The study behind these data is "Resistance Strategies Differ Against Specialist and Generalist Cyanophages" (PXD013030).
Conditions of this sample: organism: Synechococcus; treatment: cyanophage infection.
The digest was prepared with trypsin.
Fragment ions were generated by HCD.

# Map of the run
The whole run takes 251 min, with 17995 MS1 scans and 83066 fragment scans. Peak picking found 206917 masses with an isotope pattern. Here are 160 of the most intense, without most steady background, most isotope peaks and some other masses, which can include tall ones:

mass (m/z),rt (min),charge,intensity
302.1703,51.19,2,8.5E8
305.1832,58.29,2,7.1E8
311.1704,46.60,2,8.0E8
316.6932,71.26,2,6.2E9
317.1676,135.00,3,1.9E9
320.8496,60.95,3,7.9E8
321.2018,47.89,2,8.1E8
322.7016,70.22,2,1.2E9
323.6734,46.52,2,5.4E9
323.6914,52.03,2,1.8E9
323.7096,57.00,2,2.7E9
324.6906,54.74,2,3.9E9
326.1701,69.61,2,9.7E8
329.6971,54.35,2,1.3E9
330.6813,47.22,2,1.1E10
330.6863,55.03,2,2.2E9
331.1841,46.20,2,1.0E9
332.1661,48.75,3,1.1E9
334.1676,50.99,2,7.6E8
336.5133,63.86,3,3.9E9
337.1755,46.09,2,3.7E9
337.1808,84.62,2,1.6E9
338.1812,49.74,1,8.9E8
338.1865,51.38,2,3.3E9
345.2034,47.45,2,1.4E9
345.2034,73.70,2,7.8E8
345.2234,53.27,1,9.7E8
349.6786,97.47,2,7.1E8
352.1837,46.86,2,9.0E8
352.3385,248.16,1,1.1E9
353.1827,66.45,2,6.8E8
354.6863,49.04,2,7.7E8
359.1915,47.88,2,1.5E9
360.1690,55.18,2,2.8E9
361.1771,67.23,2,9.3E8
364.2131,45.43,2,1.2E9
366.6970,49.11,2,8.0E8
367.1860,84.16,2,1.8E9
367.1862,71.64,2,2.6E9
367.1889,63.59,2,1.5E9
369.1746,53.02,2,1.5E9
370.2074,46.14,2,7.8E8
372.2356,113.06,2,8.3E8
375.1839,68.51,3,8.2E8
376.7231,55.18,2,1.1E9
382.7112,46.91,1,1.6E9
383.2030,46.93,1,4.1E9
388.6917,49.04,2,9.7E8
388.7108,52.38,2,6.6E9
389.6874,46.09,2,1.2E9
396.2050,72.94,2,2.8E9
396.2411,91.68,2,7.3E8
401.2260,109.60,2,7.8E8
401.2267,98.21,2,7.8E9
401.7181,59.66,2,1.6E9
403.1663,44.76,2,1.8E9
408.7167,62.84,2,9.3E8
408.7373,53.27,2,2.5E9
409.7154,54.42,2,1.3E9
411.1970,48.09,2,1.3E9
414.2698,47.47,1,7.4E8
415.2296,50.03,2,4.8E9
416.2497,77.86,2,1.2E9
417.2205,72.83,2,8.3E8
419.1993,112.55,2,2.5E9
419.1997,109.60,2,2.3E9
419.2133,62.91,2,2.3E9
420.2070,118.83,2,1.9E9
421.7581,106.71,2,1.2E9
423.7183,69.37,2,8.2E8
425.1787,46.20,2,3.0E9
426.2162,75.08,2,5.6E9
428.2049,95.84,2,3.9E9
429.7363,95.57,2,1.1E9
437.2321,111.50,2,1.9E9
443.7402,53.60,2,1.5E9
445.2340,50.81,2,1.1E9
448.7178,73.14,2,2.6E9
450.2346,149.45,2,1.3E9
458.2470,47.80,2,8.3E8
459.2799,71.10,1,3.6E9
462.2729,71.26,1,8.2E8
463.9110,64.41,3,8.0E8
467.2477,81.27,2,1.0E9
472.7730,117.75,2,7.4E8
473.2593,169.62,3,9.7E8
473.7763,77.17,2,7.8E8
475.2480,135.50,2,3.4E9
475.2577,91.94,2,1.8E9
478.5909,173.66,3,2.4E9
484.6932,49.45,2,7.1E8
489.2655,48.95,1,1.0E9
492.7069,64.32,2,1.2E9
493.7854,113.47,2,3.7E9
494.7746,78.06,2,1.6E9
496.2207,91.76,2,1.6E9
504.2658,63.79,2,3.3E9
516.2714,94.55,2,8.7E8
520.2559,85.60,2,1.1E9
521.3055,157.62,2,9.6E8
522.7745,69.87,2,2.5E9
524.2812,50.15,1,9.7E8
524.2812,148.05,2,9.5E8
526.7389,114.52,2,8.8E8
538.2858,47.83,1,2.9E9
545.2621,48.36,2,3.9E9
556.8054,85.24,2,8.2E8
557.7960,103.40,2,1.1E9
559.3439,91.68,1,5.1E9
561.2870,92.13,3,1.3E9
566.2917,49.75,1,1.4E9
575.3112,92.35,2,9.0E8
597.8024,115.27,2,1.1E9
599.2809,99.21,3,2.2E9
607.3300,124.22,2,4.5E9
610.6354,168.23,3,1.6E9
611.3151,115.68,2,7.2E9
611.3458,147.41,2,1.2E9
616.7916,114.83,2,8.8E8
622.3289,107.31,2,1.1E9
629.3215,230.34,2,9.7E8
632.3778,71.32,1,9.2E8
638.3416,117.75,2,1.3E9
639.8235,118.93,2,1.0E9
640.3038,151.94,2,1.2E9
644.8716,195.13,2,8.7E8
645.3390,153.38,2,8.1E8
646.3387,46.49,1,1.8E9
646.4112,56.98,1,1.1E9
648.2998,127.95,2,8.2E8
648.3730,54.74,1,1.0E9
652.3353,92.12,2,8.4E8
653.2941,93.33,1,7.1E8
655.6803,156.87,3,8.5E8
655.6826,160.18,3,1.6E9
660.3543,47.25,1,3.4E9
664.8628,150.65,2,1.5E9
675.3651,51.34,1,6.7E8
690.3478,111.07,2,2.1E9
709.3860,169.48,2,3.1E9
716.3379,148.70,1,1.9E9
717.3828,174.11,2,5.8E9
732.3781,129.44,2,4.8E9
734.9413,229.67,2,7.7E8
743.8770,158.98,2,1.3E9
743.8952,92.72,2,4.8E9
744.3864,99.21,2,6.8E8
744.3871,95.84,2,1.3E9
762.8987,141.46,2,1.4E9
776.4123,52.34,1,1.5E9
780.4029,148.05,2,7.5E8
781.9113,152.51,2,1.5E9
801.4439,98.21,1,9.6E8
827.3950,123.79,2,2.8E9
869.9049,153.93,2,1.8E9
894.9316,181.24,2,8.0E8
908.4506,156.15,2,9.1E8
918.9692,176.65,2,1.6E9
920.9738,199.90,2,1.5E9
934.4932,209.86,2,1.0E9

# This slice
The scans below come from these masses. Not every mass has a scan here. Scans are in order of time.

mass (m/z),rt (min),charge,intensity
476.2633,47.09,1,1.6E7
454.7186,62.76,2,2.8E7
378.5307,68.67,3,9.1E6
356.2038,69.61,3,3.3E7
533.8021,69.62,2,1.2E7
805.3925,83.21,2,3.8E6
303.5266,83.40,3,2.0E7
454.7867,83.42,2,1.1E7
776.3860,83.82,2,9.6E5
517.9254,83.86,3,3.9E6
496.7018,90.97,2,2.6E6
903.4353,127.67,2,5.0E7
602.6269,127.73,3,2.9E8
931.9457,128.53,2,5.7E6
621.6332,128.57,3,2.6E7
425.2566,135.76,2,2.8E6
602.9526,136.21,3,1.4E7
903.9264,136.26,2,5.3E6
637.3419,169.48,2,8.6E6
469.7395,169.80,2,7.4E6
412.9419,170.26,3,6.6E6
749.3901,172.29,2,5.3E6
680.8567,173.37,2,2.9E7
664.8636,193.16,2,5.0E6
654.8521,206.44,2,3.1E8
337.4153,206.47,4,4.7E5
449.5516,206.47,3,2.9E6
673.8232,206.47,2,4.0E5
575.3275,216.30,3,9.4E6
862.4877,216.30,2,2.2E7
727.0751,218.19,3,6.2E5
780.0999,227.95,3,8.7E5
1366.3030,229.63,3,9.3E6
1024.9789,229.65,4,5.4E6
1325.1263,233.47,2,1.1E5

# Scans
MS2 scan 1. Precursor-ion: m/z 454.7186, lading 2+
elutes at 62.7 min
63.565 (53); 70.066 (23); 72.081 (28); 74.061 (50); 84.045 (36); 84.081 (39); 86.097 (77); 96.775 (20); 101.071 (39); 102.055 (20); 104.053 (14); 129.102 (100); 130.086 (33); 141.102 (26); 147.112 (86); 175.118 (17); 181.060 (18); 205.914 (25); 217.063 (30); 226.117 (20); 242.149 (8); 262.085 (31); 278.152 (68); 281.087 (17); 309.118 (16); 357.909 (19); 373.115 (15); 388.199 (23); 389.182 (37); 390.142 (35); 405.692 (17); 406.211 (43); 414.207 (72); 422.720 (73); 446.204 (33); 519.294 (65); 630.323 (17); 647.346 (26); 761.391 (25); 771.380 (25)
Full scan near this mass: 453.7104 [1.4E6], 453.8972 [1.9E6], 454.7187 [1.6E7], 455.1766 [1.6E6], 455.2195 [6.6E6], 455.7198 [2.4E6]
Annotation: y1 (147.112), y2 (278.152), y3 (406.211), y4 (519.294), y5 (647.346), y6 (761.391), b2 (262.085), b3 (390.142), y1-H2O (129.102), y1-NH3 (130.086), y3-H2O (388.199), y3-NH3 (389.182), y5-NH3 (630.323), b3-NH3 (373.115), parent-CH4SO(2+) (422.720), parent-NH3(2+) (446.204), QI internal (242.149), immonium Q-NH3 (84.045), immonium K-NH3 (84.081), immonium L/I (86.097), immonium Q (101.071), immonium M (104.053)
Sequence: M[Oxidation]NQIQMK (0.99)

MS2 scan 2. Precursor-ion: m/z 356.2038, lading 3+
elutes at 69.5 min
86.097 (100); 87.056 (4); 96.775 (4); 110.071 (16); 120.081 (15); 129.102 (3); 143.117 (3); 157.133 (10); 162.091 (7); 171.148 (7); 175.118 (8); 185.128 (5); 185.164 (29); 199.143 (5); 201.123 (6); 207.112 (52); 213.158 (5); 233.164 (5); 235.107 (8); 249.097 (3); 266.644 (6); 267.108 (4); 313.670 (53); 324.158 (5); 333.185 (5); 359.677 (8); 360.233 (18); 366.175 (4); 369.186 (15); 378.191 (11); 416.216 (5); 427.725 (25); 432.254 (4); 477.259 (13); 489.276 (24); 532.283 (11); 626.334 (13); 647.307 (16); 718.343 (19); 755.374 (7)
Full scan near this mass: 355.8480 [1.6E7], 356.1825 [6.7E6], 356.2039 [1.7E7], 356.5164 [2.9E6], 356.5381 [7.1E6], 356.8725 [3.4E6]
Annotation: y1 (175.118), y3 (333.185), y4 (432.254), y5 (489.276), y6 (626.334), y6(2+) (313.670), y7 (755.374), y7(2+) (378.191), y8(2+) (427.725), y9(2+) (477.259), b2 (213.158), y7-H2O(2+) (369.186), a2 (185.164), VV-CO internal (171.148), VV internal (199.143), EH-H2O internal (249.097), EH internal (267.108), VEH internal (366.175), immonium L/I (86.097), immonium H (110.071)
Sequence: LVVEHGVSAR (0.99)

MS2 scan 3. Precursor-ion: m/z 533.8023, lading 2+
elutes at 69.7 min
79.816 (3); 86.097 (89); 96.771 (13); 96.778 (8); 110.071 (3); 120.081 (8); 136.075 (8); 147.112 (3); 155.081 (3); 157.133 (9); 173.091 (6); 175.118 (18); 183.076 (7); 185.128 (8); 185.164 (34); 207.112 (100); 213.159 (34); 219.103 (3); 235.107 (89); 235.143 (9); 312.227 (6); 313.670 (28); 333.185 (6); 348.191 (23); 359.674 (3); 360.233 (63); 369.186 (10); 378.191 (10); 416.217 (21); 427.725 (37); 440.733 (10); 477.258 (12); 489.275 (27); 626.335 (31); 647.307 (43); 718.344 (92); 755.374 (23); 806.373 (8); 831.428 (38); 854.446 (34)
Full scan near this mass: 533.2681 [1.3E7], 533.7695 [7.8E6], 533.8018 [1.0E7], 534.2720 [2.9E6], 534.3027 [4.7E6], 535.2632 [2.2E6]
The same neutral mass as scan 2, at another charge and at about the same time. Shared peaks include scan 2's y3, y5, y6, y6(2+), y7, y7(2+), y8(2+) and y9(2+).
Annotation: y1 (175.118), y3 (333.185), y5 (489.275), y6 (626.335), y6(2+) (313.670), y7 (755.374), y7(2+) (378.191), y8 (854.446), y8(2+) (427.725), y9(2+) (477.258), b2 (213.159), b3 (312.227), y7-H2O(2+) (369.186), a2 (185.164), immonium L/I (86.097), immonium H (110.071)
Sequence: LVVEHGVSAR (0.99)

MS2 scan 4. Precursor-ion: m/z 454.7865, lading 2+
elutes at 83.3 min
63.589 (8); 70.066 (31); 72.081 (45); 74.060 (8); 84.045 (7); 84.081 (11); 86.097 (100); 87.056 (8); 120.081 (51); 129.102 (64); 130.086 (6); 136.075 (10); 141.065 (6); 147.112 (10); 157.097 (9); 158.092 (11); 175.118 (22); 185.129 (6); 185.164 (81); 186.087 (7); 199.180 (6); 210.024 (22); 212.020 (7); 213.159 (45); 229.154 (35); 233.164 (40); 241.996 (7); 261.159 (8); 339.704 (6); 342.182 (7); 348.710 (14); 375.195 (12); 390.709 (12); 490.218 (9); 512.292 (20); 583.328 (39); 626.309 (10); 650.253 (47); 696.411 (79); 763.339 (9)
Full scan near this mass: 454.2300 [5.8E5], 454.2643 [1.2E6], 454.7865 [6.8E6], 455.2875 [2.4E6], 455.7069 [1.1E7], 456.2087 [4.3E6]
Annotation: y1 (175.118), y4 (512.292), y5 (583.328), y6 (696.411), y6(2+) (348.710), b2 (213.159), y1-NH3 (158.092), y6-H2O(2+) (339.704), a2 (185.164), LA internal (185.129), immonium V (72.081), immonium T (74.060), immonium L/I (86.097)
Sequence: VILATVHR (0.85); VLLATVHR (0.10)

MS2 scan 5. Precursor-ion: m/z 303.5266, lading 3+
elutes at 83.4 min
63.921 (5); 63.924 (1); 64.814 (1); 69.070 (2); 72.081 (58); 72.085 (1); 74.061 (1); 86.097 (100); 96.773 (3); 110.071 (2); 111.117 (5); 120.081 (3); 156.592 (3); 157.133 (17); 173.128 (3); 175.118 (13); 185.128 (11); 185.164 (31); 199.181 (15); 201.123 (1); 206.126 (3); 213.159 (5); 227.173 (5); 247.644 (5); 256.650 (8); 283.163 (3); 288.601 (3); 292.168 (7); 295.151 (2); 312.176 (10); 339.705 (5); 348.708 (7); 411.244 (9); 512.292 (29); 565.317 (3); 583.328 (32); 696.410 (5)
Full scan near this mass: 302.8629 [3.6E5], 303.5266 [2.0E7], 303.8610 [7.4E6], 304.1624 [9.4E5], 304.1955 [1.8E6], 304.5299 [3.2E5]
The same neutral mass as scan 4, in a different charge state and at about the same time. The peaks in common include scan 4's b2, y1, y4, y5, y6 and y6(2+).
Annotation: y1 (175.118), y2 (312.176), y2(2+) (156.592), y3 (411.244), y3(2+) (206.126), y4 (512.292), y4(2+) (256.650), y5 (583.328), y5(2+) (292.168), y6 (696.410), y6(2+) (348.708), b2 (213.159), y2-NH3 (295.151), y4-H2O(2+) (247.644), y5-H2O (565.317), y5-H2O(2+) (283.163), y6-H2O(2+) (339.705), a2 (185.164), LA-CO internal (157.133), TV-CO internal (173.128), LA internal (185.128), IL-CO internal (199.181), TV internal (201.123), IL internal (227.173), immonium V (72.081), immonium T (74.061), immonium L/I (86.097), immonium H (110.071)
Sequence: VILATVHR (0.85); VLLATVHR (0.10)

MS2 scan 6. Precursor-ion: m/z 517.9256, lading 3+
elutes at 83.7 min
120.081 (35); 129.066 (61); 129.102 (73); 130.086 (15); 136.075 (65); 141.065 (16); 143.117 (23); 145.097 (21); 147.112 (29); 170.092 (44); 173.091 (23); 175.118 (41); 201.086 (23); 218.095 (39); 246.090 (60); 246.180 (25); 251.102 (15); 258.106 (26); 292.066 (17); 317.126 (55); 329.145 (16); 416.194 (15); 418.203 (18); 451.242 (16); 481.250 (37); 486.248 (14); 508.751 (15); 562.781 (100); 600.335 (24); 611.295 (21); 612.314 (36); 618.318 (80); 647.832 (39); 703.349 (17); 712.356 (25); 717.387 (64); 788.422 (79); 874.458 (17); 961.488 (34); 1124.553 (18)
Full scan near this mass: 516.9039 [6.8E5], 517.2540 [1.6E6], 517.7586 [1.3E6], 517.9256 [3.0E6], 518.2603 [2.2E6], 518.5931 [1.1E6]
Annotation: y1 (147.112), y2 (246.180), y8 (874.458), y9 (961.488), y9(2+) (481.250), y10 (1124.553), y10(2+) (562.781), y11(2+) (612.314), y12(2+) (647.832), y13(2+) (712.356), b2 (129.066), b3 (258.106), b4 (329.145), y1-H2O (129.102), y1-NH3 (130.086), y13-H2O(2+) (703.349), AE-CO internal (173.091), AE internal (201.086), YS internal (251.102), immonium Y (136.075)
Sequence: GAEAVYSDAGKQEVK (0.99)

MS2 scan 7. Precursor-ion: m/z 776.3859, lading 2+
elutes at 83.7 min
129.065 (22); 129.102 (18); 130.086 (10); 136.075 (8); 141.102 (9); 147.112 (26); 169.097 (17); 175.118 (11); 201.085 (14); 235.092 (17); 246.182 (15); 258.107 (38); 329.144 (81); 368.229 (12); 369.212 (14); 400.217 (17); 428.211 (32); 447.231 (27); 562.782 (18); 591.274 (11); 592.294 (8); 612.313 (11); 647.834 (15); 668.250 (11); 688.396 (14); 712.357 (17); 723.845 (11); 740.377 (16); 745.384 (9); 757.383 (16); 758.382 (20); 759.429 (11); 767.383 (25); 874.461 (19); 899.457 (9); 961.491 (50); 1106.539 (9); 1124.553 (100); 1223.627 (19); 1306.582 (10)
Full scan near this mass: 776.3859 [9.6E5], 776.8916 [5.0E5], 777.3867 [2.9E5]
Same neutral mass as scan 6, at another charge and at about the same time. Recurring here: scan 6's y2, y8, y9, y10, y10(2+), y11(2+), y12(2+) and y13(2+).
Annotation: y1 (147.112), y2 (246.182), y6 (688.396), y7 (759.429), y8 (874.461), y9 (961.491), y10 (1124.553), y10(2+) (562.782), y11 (1223.627), y11(2+) (612.313), y12(2+) (647.834), y13(2+) (712.357), b2 (129.065), b3 (258.107), b4 (329.144), b5 (428.211), b6 (591.274), b13 (1306.582), y1-H2O (129.102), y1-NH3 (130.086), y10-H2O (1106.539), a5 (400.217), parent-H2O(2+) (767.383), AE internal (201.085), immonium Y (136.075)
Sequence: GAEAVYSDAGKQEVK (0.99)

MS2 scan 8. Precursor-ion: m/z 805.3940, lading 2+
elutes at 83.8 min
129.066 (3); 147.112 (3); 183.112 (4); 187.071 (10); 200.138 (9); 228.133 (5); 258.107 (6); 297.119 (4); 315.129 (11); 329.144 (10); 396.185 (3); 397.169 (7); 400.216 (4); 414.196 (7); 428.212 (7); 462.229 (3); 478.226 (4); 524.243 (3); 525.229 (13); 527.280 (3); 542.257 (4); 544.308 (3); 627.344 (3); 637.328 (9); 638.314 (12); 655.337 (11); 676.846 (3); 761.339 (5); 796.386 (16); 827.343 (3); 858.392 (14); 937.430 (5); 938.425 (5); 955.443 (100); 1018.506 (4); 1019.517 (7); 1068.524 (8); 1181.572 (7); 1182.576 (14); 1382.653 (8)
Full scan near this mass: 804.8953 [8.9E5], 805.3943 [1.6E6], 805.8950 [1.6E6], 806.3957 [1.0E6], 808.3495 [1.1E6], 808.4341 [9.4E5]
Annotation: y1 (147.112), y9 (1019.517), y10 (1182.576), y12(2+) (676.846), b2 (129.066), b3 (258.107), b4 (329.144), b5 (428.212), y7-H2O(2+) (400.216), parent-H2O(2+) (796.386)
Sequence: GAEAVYSDAGK[Carboxymethyl]QEVK (0.35); other (0.65)

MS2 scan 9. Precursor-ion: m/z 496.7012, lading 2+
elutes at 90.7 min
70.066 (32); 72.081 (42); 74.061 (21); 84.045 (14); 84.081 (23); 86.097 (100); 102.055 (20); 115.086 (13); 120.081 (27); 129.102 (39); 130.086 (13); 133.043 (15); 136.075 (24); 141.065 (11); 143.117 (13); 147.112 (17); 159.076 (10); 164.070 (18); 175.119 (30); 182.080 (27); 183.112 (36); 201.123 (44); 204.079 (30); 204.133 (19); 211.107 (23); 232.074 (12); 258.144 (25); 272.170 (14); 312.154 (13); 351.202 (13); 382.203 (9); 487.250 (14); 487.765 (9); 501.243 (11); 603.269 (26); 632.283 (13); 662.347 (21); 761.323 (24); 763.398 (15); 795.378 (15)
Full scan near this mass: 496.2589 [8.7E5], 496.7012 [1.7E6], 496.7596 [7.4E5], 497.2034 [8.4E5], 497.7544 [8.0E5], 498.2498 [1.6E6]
Annotation: y1 (175.119), y3 (501.243), y4 (632.283), y5 (761.323), b2 (232.074), a1 (133.043), a2 (204.079), immonium E-H2O (84.045), immonium E (102.055), immonium Y (136.075)
Sequence: C[Carbamidomethyl]AEMYYR (0.95)

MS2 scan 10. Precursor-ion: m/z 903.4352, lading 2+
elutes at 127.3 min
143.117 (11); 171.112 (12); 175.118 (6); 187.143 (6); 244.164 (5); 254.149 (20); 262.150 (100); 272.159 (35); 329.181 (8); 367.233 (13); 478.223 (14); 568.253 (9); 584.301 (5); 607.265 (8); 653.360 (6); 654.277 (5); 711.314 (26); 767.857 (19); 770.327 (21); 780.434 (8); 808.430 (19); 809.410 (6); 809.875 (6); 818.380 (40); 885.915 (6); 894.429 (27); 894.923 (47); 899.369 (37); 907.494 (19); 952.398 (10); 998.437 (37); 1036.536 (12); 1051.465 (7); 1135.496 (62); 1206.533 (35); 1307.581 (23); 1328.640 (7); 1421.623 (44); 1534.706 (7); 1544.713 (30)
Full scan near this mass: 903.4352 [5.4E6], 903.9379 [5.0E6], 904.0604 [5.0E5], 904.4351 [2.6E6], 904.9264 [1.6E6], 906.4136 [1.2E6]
Annotation: y1 (175.118), y2 (262.150), y4 (478.223), y5 (607.265), y6 (770.327), y7 (899.369), y8 (998.437), y9 (1135.496), y9(2+) (568.253), y10 (1206.533), y11 (1307.581), y12 (1421.623), y12(2+) (711.314), y13 (1534.706), y13(2+) (767.857), y14(2+) (818.380), b2 (171.112), b3 (272.159), b8 (808.430), b9 (907.494), b10 (1036.536), b12 (1328.640), b14 (1544.713), b3-H2O (254.149), b4-H2O (367.233), b7-H2O (653.360), a2 (143.117), a3 (244.164), a8 (780.434), parent-H2O(2+) (894.429), parent-NH3(2+) (894.923), TIN internal (329.181)
Sequence: GITINTAHVEYETDSR (0.99)

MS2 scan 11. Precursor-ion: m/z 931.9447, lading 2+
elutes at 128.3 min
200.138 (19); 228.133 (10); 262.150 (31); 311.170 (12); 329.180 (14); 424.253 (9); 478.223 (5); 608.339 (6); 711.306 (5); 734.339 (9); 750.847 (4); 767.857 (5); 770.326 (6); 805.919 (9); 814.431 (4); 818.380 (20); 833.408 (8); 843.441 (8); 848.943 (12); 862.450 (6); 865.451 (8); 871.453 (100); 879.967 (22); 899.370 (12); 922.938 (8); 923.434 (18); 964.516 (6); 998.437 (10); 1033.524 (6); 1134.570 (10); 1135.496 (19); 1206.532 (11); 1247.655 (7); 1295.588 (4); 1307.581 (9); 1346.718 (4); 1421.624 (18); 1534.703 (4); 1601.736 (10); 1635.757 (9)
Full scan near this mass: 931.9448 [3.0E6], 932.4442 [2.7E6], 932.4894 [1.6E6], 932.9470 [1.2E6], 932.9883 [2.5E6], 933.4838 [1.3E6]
Relative to scan 10, the neutral mass is about 57.02 Da heavier. Shared peaks include that scan's y8, y9, y10, y11, y12, y13, y13(2+) and y14(2+). Moved by the same mass: that scan's b2 to 228.133, b3 to 329.180, b8 to 865.451, b9 to 964.516, b14 to 1601.736.
Annotation: y2 (262.150), y4 (478.223), y6 (770.326), y7 (899.370), y8 (998.437), y9 (1135.496), y10 (1206.532), y11 (1307.581), y12 (1421.624), y13 (1534.703), y13(2+) (767.857), y14 (1635.757), y14(2+) (818.380), b2 (228.133), b3 (329.180), b8 (865.451), b9 (964.516), b14 (1601.736), b3-H2O (311.170), b4-H2O (424.253), a2 (200.138), parent-H2O(2+) (922.938), parent-NH3(2+) (923.434)
Sequence: [Carbamidomethyl]-GITINTAHVEYETDSR (0.60); other (0.40)

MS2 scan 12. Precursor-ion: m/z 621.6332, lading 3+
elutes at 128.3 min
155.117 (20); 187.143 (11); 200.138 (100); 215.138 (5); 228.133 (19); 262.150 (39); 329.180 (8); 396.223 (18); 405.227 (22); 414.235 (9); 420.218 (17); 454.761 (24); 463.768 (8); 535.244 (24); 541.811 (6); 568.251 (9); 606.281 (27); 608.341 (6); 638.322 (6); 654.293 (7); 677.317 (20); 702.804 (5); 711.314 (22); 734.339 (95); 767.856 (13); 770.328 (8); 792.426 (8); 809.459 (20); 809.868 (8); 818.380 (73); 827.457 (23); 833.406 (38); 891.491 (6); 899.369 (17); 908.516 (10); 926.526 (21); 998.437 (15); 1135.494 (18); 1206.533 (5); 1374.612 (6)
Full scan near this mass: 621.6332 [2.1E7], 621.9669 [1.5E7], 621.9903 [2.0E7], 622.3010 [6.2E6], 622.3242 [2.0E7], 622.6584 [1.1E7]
Compared with scan 10, this peptide measures about 57.02 Da heavier. The peaks in common include that scan's y7, y8, y9, y9(2+), y10, y12(2+), y13(2+) and y14(2+). Moved by the same mass: scan 10's b2 to 228.133, b3 to 329.180.
Annotation: y2 (262.150), y6 (770.328), y7 (899.369), y8 (998.437), y9 (1135.494), y9(2+) (568.251), y10 (1206.533), y11(2+) (654.293), y12(2+) (711.314), y13(2+) (767.856), y14(2+) (818.380), b2 (228.133), b3 (329.180), y12-NH3(2+) (702.804), y14-NH3(2+) (809.868), a2 (200.138), IT-CO internal (187.143), IT internal (215.138)
Sequence: [Carbamidomethyl]-GITINTAHVEYETDSR (0.65); other (0.35)

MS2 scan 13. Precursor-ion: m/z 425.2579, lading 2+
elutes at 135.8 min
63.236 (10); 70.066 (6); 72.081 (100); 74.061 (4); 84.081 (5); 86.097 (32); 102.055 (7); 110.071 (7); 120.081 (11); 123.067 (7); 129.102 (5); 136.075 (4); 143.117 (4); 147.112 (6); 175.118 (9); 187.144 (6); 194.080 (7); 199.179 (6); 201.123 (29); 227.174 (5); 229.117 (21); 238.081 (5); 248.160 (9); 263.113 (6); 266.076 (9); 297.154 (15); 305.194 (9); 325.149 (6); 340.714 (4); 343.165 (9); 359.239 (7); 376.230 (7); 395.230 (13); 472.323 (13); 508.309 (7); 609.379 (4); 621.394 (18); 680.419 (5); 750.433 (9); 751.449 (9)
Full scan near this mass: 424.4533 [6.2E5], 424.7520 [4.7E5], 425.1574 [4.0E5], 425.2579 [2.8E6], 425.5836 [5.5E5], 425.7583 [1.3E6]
Annotation: y1 (147.112), y2 (248.160), y3 (395.230), y4 (508.309), y5 (621.394), y6 (750.433), b2 (229.117), y1-H2O (129.102), a2 (201.123), II-CO internal (199.179), II internal (227.174), immonium V (72.081), immonium T (74.061), immonium K-NH3 (84.081), immonium L/I (86.097), immonium E (102.055), immonium F (120.081)
Sequence: VEIIFTK (0.70); VELIFTK (0.30)

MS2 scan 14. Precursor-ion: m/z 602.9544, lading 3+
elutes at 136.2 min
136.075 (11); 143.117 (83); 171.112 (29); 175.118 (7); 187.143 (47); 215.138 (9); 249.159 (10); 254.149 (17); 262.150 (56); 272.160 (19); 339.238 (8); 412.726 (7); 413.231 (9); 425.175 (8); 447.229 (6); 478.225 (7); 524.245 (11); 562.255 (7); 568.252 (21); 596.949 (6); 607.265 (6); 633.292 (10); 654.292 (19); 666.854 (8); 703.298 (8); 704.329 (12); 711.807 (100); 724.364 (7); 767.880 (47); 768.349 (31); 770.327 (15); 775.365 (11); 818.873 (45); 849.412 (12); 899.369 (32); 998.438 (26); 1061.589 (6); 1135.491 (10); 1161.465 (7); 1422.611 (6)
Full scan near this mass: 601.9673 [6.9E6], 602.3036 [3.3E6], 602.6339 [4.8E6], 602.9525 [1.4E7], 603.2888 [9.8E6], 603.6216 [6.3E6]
Relative to scan 10, the neutral mass is about 0.99 Da heavier. The peaks in common include scan 10's y2, y4, y5, y6, y7, y8, y9 and y9(2+). Moved by the same mass, divided by the ion's charge: that scan's y12 to 1422.611, y12(2+) to 711.807, y13(2+) to 768.349, y14(2+) to 818.873.
Annotation: y1 (175.118), y2 (262.150), y4 (478.225), y5 (607.265), y6 (770.327), y7 (899.369), y8 (998.438), y9 (1135.491), y9(2+) (568.252), y11(2+) (654.292), y12 (1422.611), y12(2+) (711.807), y13(2+) (768.349), y14(2+) (818.873), b2 (171.112), b3 (272.160), y12-NH3(2+) (703.298), b3-H2O (254.149), a2 (143.117), parent-H2O(3+) (596.949), IT-CO internal (187.143), IT internal (215.138), N[Deamidated]TAH internal (425.175), immonium Y (136.075)
Sequence: GITIN[Deamidated]TAHVEYETDSR (0.99)

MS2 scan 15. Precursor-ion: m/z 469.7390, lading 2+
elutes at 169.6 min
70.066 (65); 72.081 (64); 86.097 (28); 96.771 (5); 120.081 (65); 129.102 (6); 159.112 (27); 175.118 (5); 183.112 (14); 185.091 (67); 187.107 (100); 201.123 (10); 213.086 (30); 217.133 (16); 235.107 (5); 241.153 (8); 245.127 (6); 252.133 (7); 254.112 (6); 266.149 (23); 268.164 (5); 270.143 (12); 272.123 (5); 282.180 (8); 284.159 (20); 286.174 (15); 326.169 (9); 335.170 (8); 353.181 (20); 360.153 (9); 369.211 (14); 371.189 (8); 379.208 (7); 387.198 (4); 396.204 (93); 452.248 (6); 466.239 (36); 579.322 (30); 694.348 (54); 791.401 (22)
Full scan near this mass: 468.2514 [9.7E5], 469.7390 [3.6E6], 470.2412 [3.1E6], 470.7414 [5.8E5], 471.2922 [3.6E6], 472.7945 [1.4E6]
Annotation: y1 (175.118), y3 (379.208), y4 (466.239), y5 (579.322), y6 (694.348), y7 (791.401), y7(2+) (396.204), b2 (245.127), b3 (360.153), y7-H2O(2+) (387.198), a2 (217.133), IS-H2O internal (183.112), PD-CO internal (185.091), IS internal (201.123), PD internal (213.086), SF internal (235.107), PDI internal (326.169), immonium P (70.066), immonium L/I (86.097), immonium F (120.081)
Sequence: FPDISFGR (0.99)

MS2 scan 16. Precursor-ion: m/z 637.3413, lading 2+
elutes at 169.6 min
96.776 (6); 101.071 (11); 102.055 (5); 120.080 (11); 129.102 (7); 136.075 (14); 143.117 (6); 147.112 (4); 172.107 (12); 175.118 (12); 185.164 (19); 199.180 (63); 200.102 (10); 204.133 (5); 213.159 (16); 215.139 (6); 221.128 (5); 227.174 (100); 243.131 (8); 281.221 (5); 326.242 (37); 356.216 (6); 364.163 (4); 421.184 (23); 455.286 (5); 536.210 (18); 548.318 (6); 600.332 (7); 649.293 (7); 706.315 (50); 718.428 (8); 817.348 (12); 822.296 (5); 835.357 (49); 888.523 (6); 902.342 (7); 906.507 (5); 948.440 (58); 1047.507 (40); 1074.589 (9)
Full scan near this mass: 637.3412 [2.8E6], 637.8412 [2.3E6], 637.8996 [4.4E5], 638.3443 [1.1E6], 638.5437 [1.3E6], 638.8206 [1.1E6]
Annotation: y1 (147.112), y2 (204.133), y3 (364.163), y4 (421.184), y5 (536.210), y6 (649.293), y7 (706.315), y8 (835.357), y9 (948.440), y10 (1047.507), b2 (227.174), b3 (326.242), y1-H2O (129.102), y8-H2O (817.348), a2 (199.180), LV-CO internal (185.164), LV internal (213.159), LE-CO internal (215.139), LE internal (243.131), LVLE internal (455.286), immonium E (102.055)
Sequence: LLVLEGIDGC[Carbamidomethyl]GK (0.99)

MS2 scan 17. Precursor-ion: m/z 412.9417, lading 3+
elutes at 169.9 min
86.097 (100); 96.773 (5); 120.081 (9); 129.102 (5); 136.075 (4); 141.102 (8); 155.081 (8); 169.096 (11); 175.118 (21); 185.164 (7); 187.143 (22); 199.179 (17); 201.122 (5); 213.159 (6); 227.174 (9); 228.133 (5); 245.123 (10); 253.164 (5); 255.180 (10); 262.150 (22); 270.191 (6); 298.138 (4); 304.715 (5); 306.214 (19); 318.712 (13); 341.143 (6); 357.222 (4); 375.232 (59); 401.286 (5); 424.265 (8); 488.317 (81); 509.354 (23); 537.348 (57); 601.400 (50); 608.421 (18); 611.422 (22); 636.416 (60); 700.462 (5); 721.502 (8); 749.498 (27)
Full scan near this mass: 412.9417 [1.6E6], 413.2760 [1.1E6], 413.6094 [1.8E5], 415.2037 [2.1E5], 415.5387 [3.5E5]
Annotation: y1 (175.118), y2 (262.150), y3 (375.232), y4 (488.317), y5 (601.400), y6 (700.462), b2 (270.191), b4 (424.265), b5 (537.348), b6 (636.416), b6(2+) (318.712), b7 (749.498), y2-NH3 (245.123), y3-H2O (357.222), b2-NH3 (253.164), a5 (509.354), a6 (608.421), a7 (721.502), PG internal (155.081), IV-CO internal (185.164), LL-CO internal (199.179), IS internal (201.122), IV internal (213.159), LL internal (227.174), immonium L/I (86.097)
Sequence: LRPGIVLLISR (0.50); LRPGIVLLLSR (0.50)

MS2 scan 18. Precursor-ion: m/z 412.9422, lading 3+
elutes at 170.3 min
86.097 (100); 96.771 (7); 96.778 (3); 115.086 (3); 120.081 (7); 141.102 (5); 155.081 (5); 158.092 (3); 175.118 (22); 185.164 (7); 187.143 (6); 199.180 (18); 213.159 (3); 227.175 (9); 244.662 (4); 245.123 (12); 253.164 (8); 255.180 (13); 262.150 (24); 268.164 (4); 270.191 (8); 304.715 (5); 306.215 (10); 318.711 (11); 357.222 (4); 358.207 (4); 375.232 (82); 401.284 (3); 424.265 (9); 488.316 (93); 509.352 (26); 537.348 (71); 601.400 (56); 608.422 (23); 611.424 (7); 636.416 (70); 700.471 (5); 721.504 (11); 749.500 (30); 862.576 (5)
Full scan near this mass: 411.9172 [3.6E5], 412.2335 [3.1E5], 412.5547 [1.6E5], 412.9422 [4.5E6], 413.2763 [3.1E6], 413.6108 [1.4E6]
Annotation: y1 (175.118), y2 (262.150), y3 (375.232), y4 (488.316), y4(2+) (244.662), y5 (601.400), y6 (700.471), b2 (270.191), b4 (424.265), b5 (537.348), b6 (636.416), b6(2+) (318.711), b7 (749.500), b8 (862.576), y1-NH3 (158.092), y2-NH3 (245.123), y3-H2O (357.222), y3-NH3 (358.207), b2-NH3 (253.164), a5 (509.352), a6 (608.422), a7 (721.504), PG internal (155.081), IV-CO internal (185.164), LL-CO internal (199.180), IV internal (213.159), LL internal (227.175), PGI internal (268.164), immonium L/I (86.097)
Sequence: LRPGIVLLISR (0.50); LRPGIVLLLSR (0.50)

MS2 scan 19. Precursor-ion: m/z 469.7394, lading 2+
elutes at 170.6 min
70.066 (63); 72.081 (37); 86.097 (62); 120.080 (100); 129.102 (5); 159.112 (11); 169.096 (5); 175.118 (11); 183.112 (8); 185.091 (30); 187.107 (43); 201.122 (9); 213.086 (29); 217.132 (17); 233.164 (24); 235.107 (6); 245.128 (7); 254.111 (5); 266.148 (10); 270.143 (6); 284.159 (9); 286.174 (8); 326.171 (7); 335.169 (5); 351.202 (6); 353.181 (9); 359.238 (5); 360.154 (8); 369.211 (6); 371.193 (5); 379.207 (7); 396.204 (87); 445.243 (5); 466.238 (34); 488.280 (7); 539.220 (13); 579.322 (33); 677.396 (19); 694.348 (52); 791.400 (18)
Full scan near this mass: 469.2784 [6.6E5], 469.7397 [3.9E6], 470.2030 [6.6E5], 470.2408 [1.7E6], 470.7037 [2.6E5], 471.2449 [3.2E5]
Same precursor as scan 15. Recurring here: scan 15's b3, y1, y3, y4, y5, y6, y7 and y7(2+).
Annotation: y1 (175.118), y3 (379.207), y4 (466.238), y5 (579.322), y6 (694.348), y7 (791.400), y7(2+) (396.204), b2 (245.128), b3 (360.154), a2 (217.132), IS-H2O internal (183.112), PD-CO internal (185.091), IS internal (201.122), PD internal (213.086), SF internal (235.107), PDI internal (326.171), immonium P (70.066), immonium L/I (86.097), immonium F (120.080)
Sequence: FPDISFGR (0.99)

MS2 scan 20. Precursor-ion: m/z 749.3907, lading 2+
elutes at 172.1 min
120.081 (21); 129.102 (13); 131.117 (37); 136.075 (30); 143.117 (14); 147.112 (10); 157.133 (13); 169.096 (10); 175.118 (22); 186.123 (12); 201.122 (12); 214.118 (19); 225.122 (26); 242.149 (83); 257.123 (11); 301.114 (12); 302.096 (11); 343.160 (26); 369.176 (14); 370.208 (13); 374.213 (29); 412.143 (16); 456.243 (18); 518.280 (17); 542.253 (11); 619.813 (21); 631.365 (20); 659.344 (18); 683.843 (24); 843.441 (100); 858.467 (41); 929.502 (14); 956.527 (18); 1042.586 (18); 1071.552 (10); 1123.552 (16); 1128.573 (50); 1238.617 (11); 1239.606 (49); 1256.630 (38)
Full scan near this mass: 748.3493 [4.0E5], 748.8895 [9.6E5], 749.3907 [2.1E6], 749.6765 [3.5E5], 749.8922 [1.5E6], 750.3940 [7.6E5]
Annotation: y1 (147.112), y4 (518.280), y5 (631.365), y7 (843.441), y8 (956.527), y9 (1071.552), y10 (1128.573), y11 (1256.630), b2 (242.149), b3 (370.208), b5 (542.253), y1-H2O (129.102), y11-H2O (1238.617), y11-NH3 (1239.606), y11-H2O(2+) (619.813), y12-H2O(2+) (683.843), b2-NH3 (225.122), QQ internal (257.123), QGD internal (301.114)
Sequence: IQQGDIPDILEEK (0.99)

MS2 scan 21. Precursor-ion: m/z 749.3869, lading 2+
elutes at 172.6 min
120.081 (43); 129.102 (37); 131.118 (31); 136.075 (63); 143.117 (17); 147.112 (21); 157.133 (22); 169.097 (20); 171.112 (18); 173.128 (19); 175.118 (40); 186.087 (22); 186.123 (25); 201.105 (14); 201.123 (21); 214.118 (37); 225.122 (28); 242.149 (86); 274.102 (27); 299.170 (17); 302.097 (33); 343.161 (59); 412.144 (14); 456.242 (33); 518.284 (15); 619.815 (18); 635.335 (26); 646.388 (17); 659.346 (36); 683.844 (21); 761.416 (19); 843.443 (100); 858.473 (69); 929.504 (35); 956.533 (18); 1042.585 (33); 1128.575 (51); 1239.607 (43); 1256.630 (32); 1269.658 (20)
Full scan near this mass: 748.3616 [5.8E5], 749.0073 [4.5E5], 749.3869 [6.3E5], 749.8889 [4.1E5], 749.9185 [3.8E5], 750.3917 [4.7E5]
Same precursor as scan 20. The peaks in common include that scan's b2, y1, y4, y7, y8, y10 and y11.
Annotation: y1 (147.112), y4 (518.284), y7 (843.443), y8 (956.533), y10 (1128.575), y11 (1256.630), b2 (242.149), y1-H2O (129.102), y11-NH3 (1239.607), y11-H2O(2+) (619.815), y12-H2O(2+) (683.844), b2-NH3 (225.122)
Sequence: IQQGDIPDILEEK (0.90)

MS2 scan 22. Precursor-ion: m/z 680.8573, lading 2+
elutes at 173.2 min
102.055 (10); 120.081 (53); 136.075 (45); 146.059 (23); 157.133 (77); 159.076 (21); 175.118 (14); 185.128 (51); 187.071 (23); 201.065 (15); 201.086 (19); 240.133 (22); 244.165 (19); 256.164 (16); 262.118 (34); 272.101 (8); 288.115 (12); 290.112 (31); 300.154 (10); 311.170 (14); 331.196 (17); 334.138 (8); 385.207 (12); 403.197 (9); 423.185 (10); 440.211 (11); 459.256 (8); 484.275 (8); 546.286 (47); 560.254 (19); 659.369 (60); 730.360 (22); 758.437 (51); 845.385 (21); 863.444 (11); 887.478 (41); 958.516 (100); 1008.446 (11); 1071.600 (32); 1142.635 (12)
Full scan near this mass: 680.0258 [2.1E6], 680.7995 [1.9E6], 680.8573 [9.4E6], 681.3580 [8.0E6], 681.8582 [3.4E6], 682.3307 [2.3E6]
Annotation: y2 (244.165), y3 (331.196), y4 (459.256), y5 (546.286), y6 (659.369), y7 (758.437), y8 (887.478), y9 (958.516), y10 (1071.600), y11 (1142.635), b2 (290.112), b3 (403.197), b2-H2O (272.101), a2 (262.118), AI-CO internal (157.133), AI internal (185.128), AE internal (201.086), AIA internal (256.164), AEV internal (300.154), AIAE internal (385.207), immonium E (102.055)
Sequence: W[Dioxidation]AIAEVLSQSPK (0.90)

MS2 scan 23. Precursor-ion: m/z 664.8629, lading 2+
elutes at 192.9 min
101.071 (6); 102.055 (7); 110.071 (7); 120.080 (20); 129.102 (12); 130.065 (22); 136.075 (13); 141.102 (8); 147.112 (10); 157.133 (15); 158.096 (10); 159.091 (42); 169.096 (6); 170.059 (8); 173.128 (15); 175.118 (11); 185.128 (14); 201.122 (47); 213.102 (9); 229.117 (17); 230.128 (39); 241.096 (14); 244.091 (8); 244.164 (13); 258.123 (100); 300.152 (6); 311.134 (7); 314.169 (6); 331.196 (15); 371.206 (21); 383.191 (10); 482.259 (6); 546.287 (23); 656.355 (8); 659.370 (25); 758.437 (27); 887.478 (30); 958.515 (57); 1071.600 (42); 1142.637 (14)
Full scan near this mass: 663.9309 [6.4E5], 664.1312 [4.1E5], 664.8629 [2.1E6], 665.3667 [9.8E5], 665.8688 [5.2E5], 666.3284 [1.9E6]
Compared with scan 22, this peptide measures about 31.99 Da lighter. The peaks in common include that scan's y3, y5, y6, y7, y8, y9, y10 and y11. Shifted by that mass: that scan's b2 to 258.123, b3 to 371.206.
Annotation: y1 (147.112), y2 (244.164), y3 (331.196), y5 (546.287), y6 (659.370), y7 (758.437), y8 (887.478), y9 (958.515), y10 (1071.600), y11 (1142.637), b2 (258.123), b3 (371.206), y1-H2O (129.102), y3-NH3 (314.169), a2 (230.128), AI-CO internal (157.133), LS-CO internal (173.128), AI internal (185.128), LS internal (201.122), EV internal (229.117), AEV internal (300.152), immonium Q (101.071), immonium E (102.055), immonium W (159.091)
Sequence: WAIAEVLSQSPK (0.99)

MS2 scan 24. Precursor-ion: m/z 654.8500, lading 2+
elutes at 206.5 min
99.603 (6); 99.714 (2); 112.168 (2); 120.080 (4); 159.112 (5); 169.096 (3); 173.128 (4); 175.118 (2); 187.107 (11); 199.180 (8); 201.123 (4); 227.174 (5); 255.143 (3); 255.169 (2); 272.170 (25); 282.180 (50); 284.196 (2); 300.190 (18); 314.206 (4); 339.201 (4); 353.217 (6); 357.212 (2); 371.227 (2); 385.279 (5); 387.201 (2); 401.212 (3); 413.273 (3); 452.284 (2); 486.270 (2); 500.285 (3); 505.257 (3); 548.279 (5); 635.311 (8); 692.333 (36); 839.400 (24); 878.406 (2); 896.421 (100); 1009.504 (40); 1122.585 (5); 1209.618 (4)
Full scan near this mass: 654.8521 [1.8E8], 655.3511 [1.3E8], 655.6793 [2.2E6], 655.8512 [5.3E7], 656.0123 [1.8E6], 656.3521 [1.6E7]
Annotation: y1 (175.118), y2 (272.170), y3 (401.212), y4 (548.279), y5 (635.311), y6 (692.333), y7 (839.400), y8 (896.421), y9 (1009.504), y9(2+) (505.257), y10 (1122.585), y11 (1209.618), b2 (187.107), b3 (300.190), b4 (413.273), y2-NH3 (255.143), y8-H2O (878.406), b2-H2O (169.096), b3-H2O (282.180), b5-H2O (452.284), a2 (159.112), a4 (385.279), SI-CO internal (173.128), IL-CO internal (199.180), SI internal (201.123), IL internal (227.174), ILG internal (284.196), SIL internal (314.206), SILG internal (371.227), immonium F (120.080)
Sequence: VSILGFGSFEPR (0.99)

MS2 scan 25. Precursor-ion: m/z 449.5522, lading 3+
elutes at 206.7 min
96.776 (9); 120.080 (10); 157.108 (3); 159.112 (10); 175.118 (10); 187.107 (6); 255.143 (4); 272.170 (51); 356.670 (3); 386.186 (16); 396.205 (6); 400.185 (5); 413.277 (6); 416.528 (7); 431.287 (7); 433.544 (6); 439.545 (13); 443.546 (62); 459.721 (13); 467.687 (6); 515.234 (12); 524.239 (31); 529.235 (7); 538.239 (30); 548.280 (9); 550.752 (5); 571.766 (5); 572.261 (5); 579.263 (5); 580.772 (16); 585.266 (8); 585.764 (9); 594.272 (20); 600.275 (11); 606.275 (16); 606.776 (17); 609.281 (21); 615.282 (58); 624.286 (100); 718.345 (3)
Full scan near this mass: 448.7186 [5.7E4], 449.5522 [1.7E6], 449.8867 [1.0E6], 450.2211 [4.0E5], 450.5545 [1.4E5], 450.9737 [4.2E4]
Relative to scan 24, this peptide measures about 37.95 Da heavier. Recurring here: that scan's b2, b4, y1 and y2.
Annotation: y1 (175.118), y2 (272.170), y8(2+) (467.687), y10(2+) (580.772), y11(2+) (624.286), y11(3+) (416.528), b2 (187.107), b4 (413.277), y1-H2O (157.108), y2-NH3 (255.143), y10-H2O(2+) (571.766), y10-NH3(2+) (572.261), y11-H2O(2+) (615.282), a2 (159.112), parent-H2O(3+) (443.546), immonium F (120.080)
Sequence: VSILGFGSFEPR and a calcium ion in place of two protons (+37.947 Da), position not fixed by the fragments (0.90)

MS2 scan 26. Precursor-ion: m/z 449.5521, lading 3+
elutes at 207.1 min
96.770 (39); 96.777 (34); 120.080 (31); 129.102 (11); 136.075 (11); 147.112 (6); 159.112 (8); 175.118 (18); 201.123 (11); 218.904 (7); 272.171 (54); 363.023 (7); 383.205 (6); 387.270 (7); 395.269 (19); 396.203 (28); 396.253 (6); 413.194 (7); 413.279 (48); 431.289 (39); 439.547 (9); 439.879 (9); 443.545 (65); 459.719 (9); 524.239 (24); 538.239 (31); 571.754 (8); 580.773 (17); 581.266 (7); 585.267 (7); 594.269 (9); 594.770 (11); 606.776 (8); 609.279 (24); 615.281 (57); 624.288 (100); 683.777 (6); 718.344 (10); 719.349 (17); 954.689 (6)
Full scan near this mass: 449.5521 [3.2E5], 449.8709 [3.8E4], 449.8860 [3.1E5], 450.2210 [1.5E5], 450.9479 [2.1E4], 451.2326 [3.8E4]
The same precursor as scan 25 and at about the same time. The peaks in common include scan 25's b4, y1, y2, y10(2+) and y11(2+).
Annotation: y1 (175.118), y2 (272.171), y10(2+) (580.773), y11(2+) (624.288), b4 (413.279), y11-H2O(2+) (615.281), b4-H2O (395.269), a2 (159.112), parent-H2O(3+) (443.545), SI internal (201.123), immonium F (120.080)
Sequence: VSILGFGSFEPR with a calcium ion in place of two protons (+37.947 Da) (unlocalised) (0.90)

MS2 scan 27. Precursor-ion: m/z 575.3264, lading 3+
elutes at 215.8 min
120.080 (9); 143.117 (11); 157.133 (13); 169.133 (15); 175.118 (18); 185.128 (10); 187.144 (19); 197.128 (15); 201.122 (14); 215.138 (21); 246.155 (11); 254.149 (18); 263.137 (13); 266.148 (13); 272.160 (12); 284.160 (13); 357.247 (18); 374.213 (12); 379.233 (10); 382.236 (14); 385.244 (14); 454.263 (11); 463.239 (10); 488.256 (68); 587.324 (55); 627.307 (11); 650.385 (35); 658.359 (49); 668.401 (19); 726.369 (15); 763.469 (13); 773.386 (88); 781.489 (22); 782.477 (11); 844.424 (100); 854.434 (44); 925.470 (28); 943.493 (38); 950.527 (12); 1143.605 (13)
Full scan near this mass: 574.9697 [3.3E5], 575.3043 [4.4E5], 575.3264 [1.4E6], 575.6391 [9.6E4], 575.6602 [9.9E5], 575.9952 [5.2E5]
Annotation: y1 (175.118), y2 (246.155), y3 (374.213), y4 (488.256), y5 (587.324), y6 (658.359), y7 (773.386), y8 (844.424), y9 (943.493), y11 (1143.605), b2 (215.138), b3 (272.160), b4 (385.244), b7 (668.401), b2-H2O (197.128), b3-H2O (254.149), b7-H2O (650.385), b8-H2O (763.469), a2 (187.144), a4 (357.247), SI internal (201.122), PVS-H2O internal (266.148), PVS internal (284.160)
Sequence: ITGLPVSIVADAVNQAR (0.99)

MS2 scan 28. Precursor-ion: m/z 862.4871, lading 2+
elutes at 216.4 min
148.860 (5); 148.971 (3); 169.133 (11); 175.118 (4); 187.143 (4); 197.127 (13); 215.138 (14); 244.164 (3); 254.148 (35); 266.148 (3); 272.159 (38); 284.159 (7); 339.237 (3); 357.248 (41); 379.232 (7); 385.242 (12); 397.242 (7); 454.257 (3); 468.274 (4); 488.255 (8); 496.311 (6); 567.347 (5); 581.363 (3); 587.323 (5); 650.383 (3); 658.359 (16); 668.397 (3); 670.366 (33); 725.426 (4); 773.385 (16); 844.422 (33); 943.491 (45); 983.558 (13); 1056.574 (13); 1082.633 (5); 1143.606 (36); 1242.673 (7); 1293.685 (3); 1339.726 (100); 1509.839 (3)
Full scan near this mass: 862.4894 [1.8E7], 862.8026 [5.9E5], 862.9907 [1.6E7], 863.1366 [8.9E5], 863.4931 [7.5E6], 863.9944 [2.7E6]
Same neutral mass as scan 27, at another charge. Recurring here: scan 27's y1, y4, y5, y6, y7, y8, y9 and y11.
Annotation: y1 (175.118), y4 (488.255), y5 (587.323), y6 (658.359), y7 (773.385), y8 (844.422), y9 (943.491), y10 (1056.574), y11 (1143.606), y12 (1242.673), y13 (1339.726), y13(2+) (670.366), y15 (1509.839), b2 (215.138), b3 (272.159), b4 (385.242), b6 (581.363), b7 (668.397), b2-H2O (197.127), b3-H2O (254.148), b7-H2O (650.383), a2 (187.143), a3 (244.164), a4 (357.248), PVS-H2O internal (266.148), PVS internal (284.159), LPVS internal (397.242), PVSIV internal (496.311), PVSIVA internal (567.347)
Sequence: ITGLPVSIVADAVNQAR (0.99)

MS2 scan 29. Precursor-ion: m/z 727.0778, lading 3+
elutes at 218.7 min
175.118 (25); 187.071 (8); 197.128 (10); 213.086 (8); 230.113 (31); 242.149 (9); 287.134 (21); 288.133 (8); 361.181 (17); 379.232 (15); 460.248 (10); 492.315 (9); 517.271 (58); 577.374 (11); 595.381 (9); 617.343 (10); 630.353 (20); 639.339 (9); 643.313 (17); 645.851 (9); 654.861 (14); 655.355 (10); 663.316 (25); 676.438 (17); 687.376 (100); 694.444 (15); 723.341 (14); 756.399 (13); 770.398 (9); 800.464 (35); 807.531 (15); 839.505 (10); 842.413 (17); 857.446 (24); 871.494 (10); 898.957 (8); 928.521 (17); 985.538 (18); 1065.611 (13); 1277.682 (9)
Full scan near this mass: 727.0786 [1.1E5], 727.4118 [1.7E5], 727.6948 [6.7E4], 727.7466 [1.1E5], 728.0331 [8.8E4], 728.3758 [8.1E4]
Annotation: y1 (175.118), y3 (361.181), y4 (460.248), y5 (517.271), y6 (630.353), y7 (687.376), y8 (800.464), y9 (871.494), y10 (928.521), y11 (985.538), b2 (197.128), b6 (595.381), b7 (694.444), b8 (807.531), b6-H2O (577.374), b7-H2O (676.438), GE internal (187.071), GAL internal (242.149)
Sequence: VPIIATVIGEGGSGGALGIGVADR (0.90)

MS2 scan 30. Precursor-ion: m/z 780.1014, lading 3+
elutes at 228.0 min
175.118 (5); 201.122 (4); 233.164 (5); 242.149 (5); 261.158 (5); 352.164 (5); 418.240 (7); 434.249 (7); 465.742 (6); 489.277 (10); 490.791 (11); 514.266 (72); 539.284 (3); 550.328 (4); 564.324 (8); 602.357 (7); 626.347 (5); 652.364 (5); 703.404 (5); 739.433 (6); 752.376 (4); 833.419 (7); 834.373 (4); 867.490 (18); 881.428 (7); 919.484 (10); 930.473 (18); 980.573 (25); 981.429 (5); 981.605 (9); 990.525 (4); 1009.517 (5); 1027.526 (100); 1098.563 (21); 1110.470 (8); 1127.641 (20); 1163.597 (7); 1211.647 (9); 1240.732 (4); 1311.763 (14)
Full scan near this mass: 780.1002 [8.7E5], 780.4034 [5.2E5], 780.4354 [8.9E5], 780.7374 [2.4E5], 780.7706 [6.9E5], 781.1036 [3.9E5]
Annotation: y7 (833.419), y8 (930.473), y8(2+) (465.742), y9 (1027.526), y9(2+) (514.266), y10 (1098.563), y11 (1211.647), b6 (626.347), b7 (739.433), b8 (867.490), b8(2+) (434.249), b9 (980.573), b9(2+) (490.791), b10 (1127.641), b10(2+) (564.324), b11 (1240.732), b12 (1311.763), y9-H2O (1009.517), SL internal (201.122), IF-CO internal (233.164), IQ internal (242.149), IF internal (261.158), PEAIQ internal (539.284), PEAIQI internal (652.364)
Sequence: KSLPEAIQIFLAPPSVEELEK (0.90)

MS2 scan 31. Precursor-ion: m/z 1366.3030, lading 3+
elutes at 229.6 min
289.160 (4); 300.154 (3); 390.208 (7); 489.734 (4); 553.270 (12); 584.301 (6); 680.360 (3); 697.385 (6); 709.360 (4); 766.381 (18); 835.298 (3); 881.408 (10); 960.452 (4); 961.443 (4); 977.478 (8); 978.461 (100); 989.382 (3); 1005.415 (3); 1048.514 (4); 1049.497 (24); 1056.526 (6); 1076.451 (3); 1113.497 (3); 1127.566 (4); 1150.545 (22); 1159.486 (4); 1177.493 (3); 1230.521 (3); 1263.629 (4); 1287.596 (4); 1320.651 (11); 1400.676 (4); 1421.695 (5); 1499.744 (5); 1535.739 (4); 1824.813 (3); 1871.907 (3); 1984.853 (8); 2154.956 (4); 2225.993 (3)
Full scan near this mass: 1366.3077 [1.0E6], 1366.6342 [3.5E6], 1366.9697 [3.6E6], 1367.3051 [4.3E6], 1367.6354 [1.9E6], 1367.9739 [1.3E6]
Annotation: y2 (289.160), y3 (390.208), y4 (553.270), y6 (709.360), y7 (766.381), y8 (881.408), y9 (978.461), y9(2+) (489.734), y10 (1049.497), y11 (1150.545), y12 (1263.629), y13 (1320.651), y14 (1421.695), y15 (1535.739), y17 (1824.813), y18 (1984.853), y20 (2154.956), y21 (2225.993), y21(2+) (1113.497), b3 (300.154), b6 (584.301), b7 (697.385), b11 (1056.526), b12 (1127.566), b13 (1287.596), b14 (1400.676), b15 (1499.744), b19 (1871.907), y9-H2O (960.452), b7-NH3 (680.360)
Sequence: LDAVNALSSNAAC[Carbamidomethyl]IVSDAVAGIC[Carbamidomethyl]C[Carbamidomethyl]ENTGLTAPN[Deamidated]GGVYTNR (0.99)

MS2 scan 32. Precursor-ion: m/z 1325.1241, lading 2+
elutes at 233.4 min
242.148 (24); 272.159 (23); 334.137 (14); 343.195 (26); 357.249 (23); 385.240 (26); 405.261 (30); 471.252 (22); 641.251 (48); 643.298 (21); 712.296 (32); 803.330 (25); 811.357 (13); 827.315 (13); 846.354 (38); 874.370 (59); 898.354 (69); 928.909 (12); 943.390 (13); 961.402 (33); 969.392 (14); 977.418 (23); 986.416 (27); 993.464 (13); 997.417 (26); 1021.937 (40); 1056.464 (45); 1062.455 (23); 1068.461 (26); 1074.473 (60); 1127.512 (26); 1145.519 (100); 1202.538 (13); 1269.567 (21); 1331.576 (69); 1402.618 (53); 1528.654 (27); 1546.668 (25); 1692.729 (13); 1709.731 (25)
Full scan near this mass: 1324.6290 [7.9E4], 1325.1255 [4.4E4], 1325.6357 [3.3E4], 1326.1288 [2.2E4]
Annotation: b3 (242.148), b4 (343.195), b5 (471.252), b7 (643.298), b8 (803.330), y3-H2O (272.159)
Sequence: AAVTQGDC[Carbamidomethyl]SSLAGEAGSYFDAVISAIS isolated at M+2 (0.60); other (0.40)

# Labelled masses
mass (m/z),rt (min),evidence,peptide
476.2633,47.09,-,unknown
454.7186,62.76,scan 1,M[Oxidation]NQIQMK
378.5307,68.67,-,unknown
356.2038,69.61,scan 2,LVVEHGVSAR
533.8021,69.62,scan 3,LVVEHGVSAR
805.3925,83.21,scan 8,GAEAVYSDAGK[Carboxymethyl]QEVK (only a guess)
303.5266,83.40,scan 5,VILATVHR
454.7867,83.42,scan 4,VILATVHR
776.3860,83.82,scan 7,GAEAVYSDAGKQEVK
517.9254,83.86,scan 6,GAEAVYSDAGKQEVK
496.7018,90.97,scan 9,C[Carbamidomethyl]AEMYYR
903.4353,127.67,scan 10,GITINTAHVEYETDSR
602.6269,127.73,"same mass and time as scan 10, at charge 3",GITINTAHVEYETDSR
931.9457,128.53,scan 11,[Carbamidomethyl]-GITINTAHVEYETDSR (uncertain)
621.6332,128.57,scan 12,[Carbamidomethyl]-GITINTAHVEYETDSR (uncertain)
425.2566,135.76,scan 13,VEIIFTK (I or L uncertain)
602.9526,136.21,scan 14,GITIN[Deamidated]TAHVEYETDSR
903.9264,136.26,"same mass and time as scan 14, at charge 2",GITIN[Deamidated]TAHVEYETDSR
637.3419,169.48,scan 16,LLVLEGIDGC[Carbamidomethyl]GK
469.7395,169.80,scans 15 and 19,FPDISFGR
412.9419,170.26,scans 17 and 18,LRPGIVLLISR (I or L uncertain)
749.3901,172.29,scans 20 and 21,IQQGDIPDILEEK
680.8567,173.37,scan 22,W[Dioxidation]AIAEVLSQSPK
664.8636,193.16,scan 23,WAIAEVLSQSPK
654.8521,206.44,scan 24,VSILGFGSFEPR
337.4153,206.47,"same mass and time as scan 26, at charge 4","VSILGFGSFEPR plus a calcium ion in place of two protons (+37.947 Da), site not determined"
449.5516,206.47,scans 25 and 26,"VSILGFGSFEPR and a calcium ion in place of two protons (+37.947 Da), position not fixed by the fragments"
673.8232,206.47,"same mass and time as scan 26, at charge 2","VSILGFGSFEPR, carrying a calcium ion in place of two protons (+37.947 Da) at an undetermined site"
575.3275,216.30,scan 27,ITGLPVSIVADAVNQAR
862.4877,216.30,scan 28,ITGLPVSIVADAVNQAR
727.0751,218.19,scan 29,VPIIATVIGEGGSGGALGIGVADR
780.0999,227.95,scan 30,KSLPEAIQIFLAPPSVEELEK
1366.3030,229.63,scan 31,LDAVNALSSNAAC[Carbamidomethyl]IVSDAVAGIC[Carbamidomethyl]C[Carbamidomethyl]ENTGLTAPN[Deamidated]GGVYTNR
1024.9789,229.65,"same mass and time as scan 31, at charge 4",LDAVNALSSNAAC[Carbamidomethyl]IVSDAVAGIC[Carbamidomethyl]C[Carbamidomethyl]ENTGLTAPN[Deamidated]GGVYTNR
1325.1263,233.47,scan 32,AAVTQGDC[Carbamidomethyl]SSLAGEAGSYFDAVISAIS isolated at M+2 (uncertain)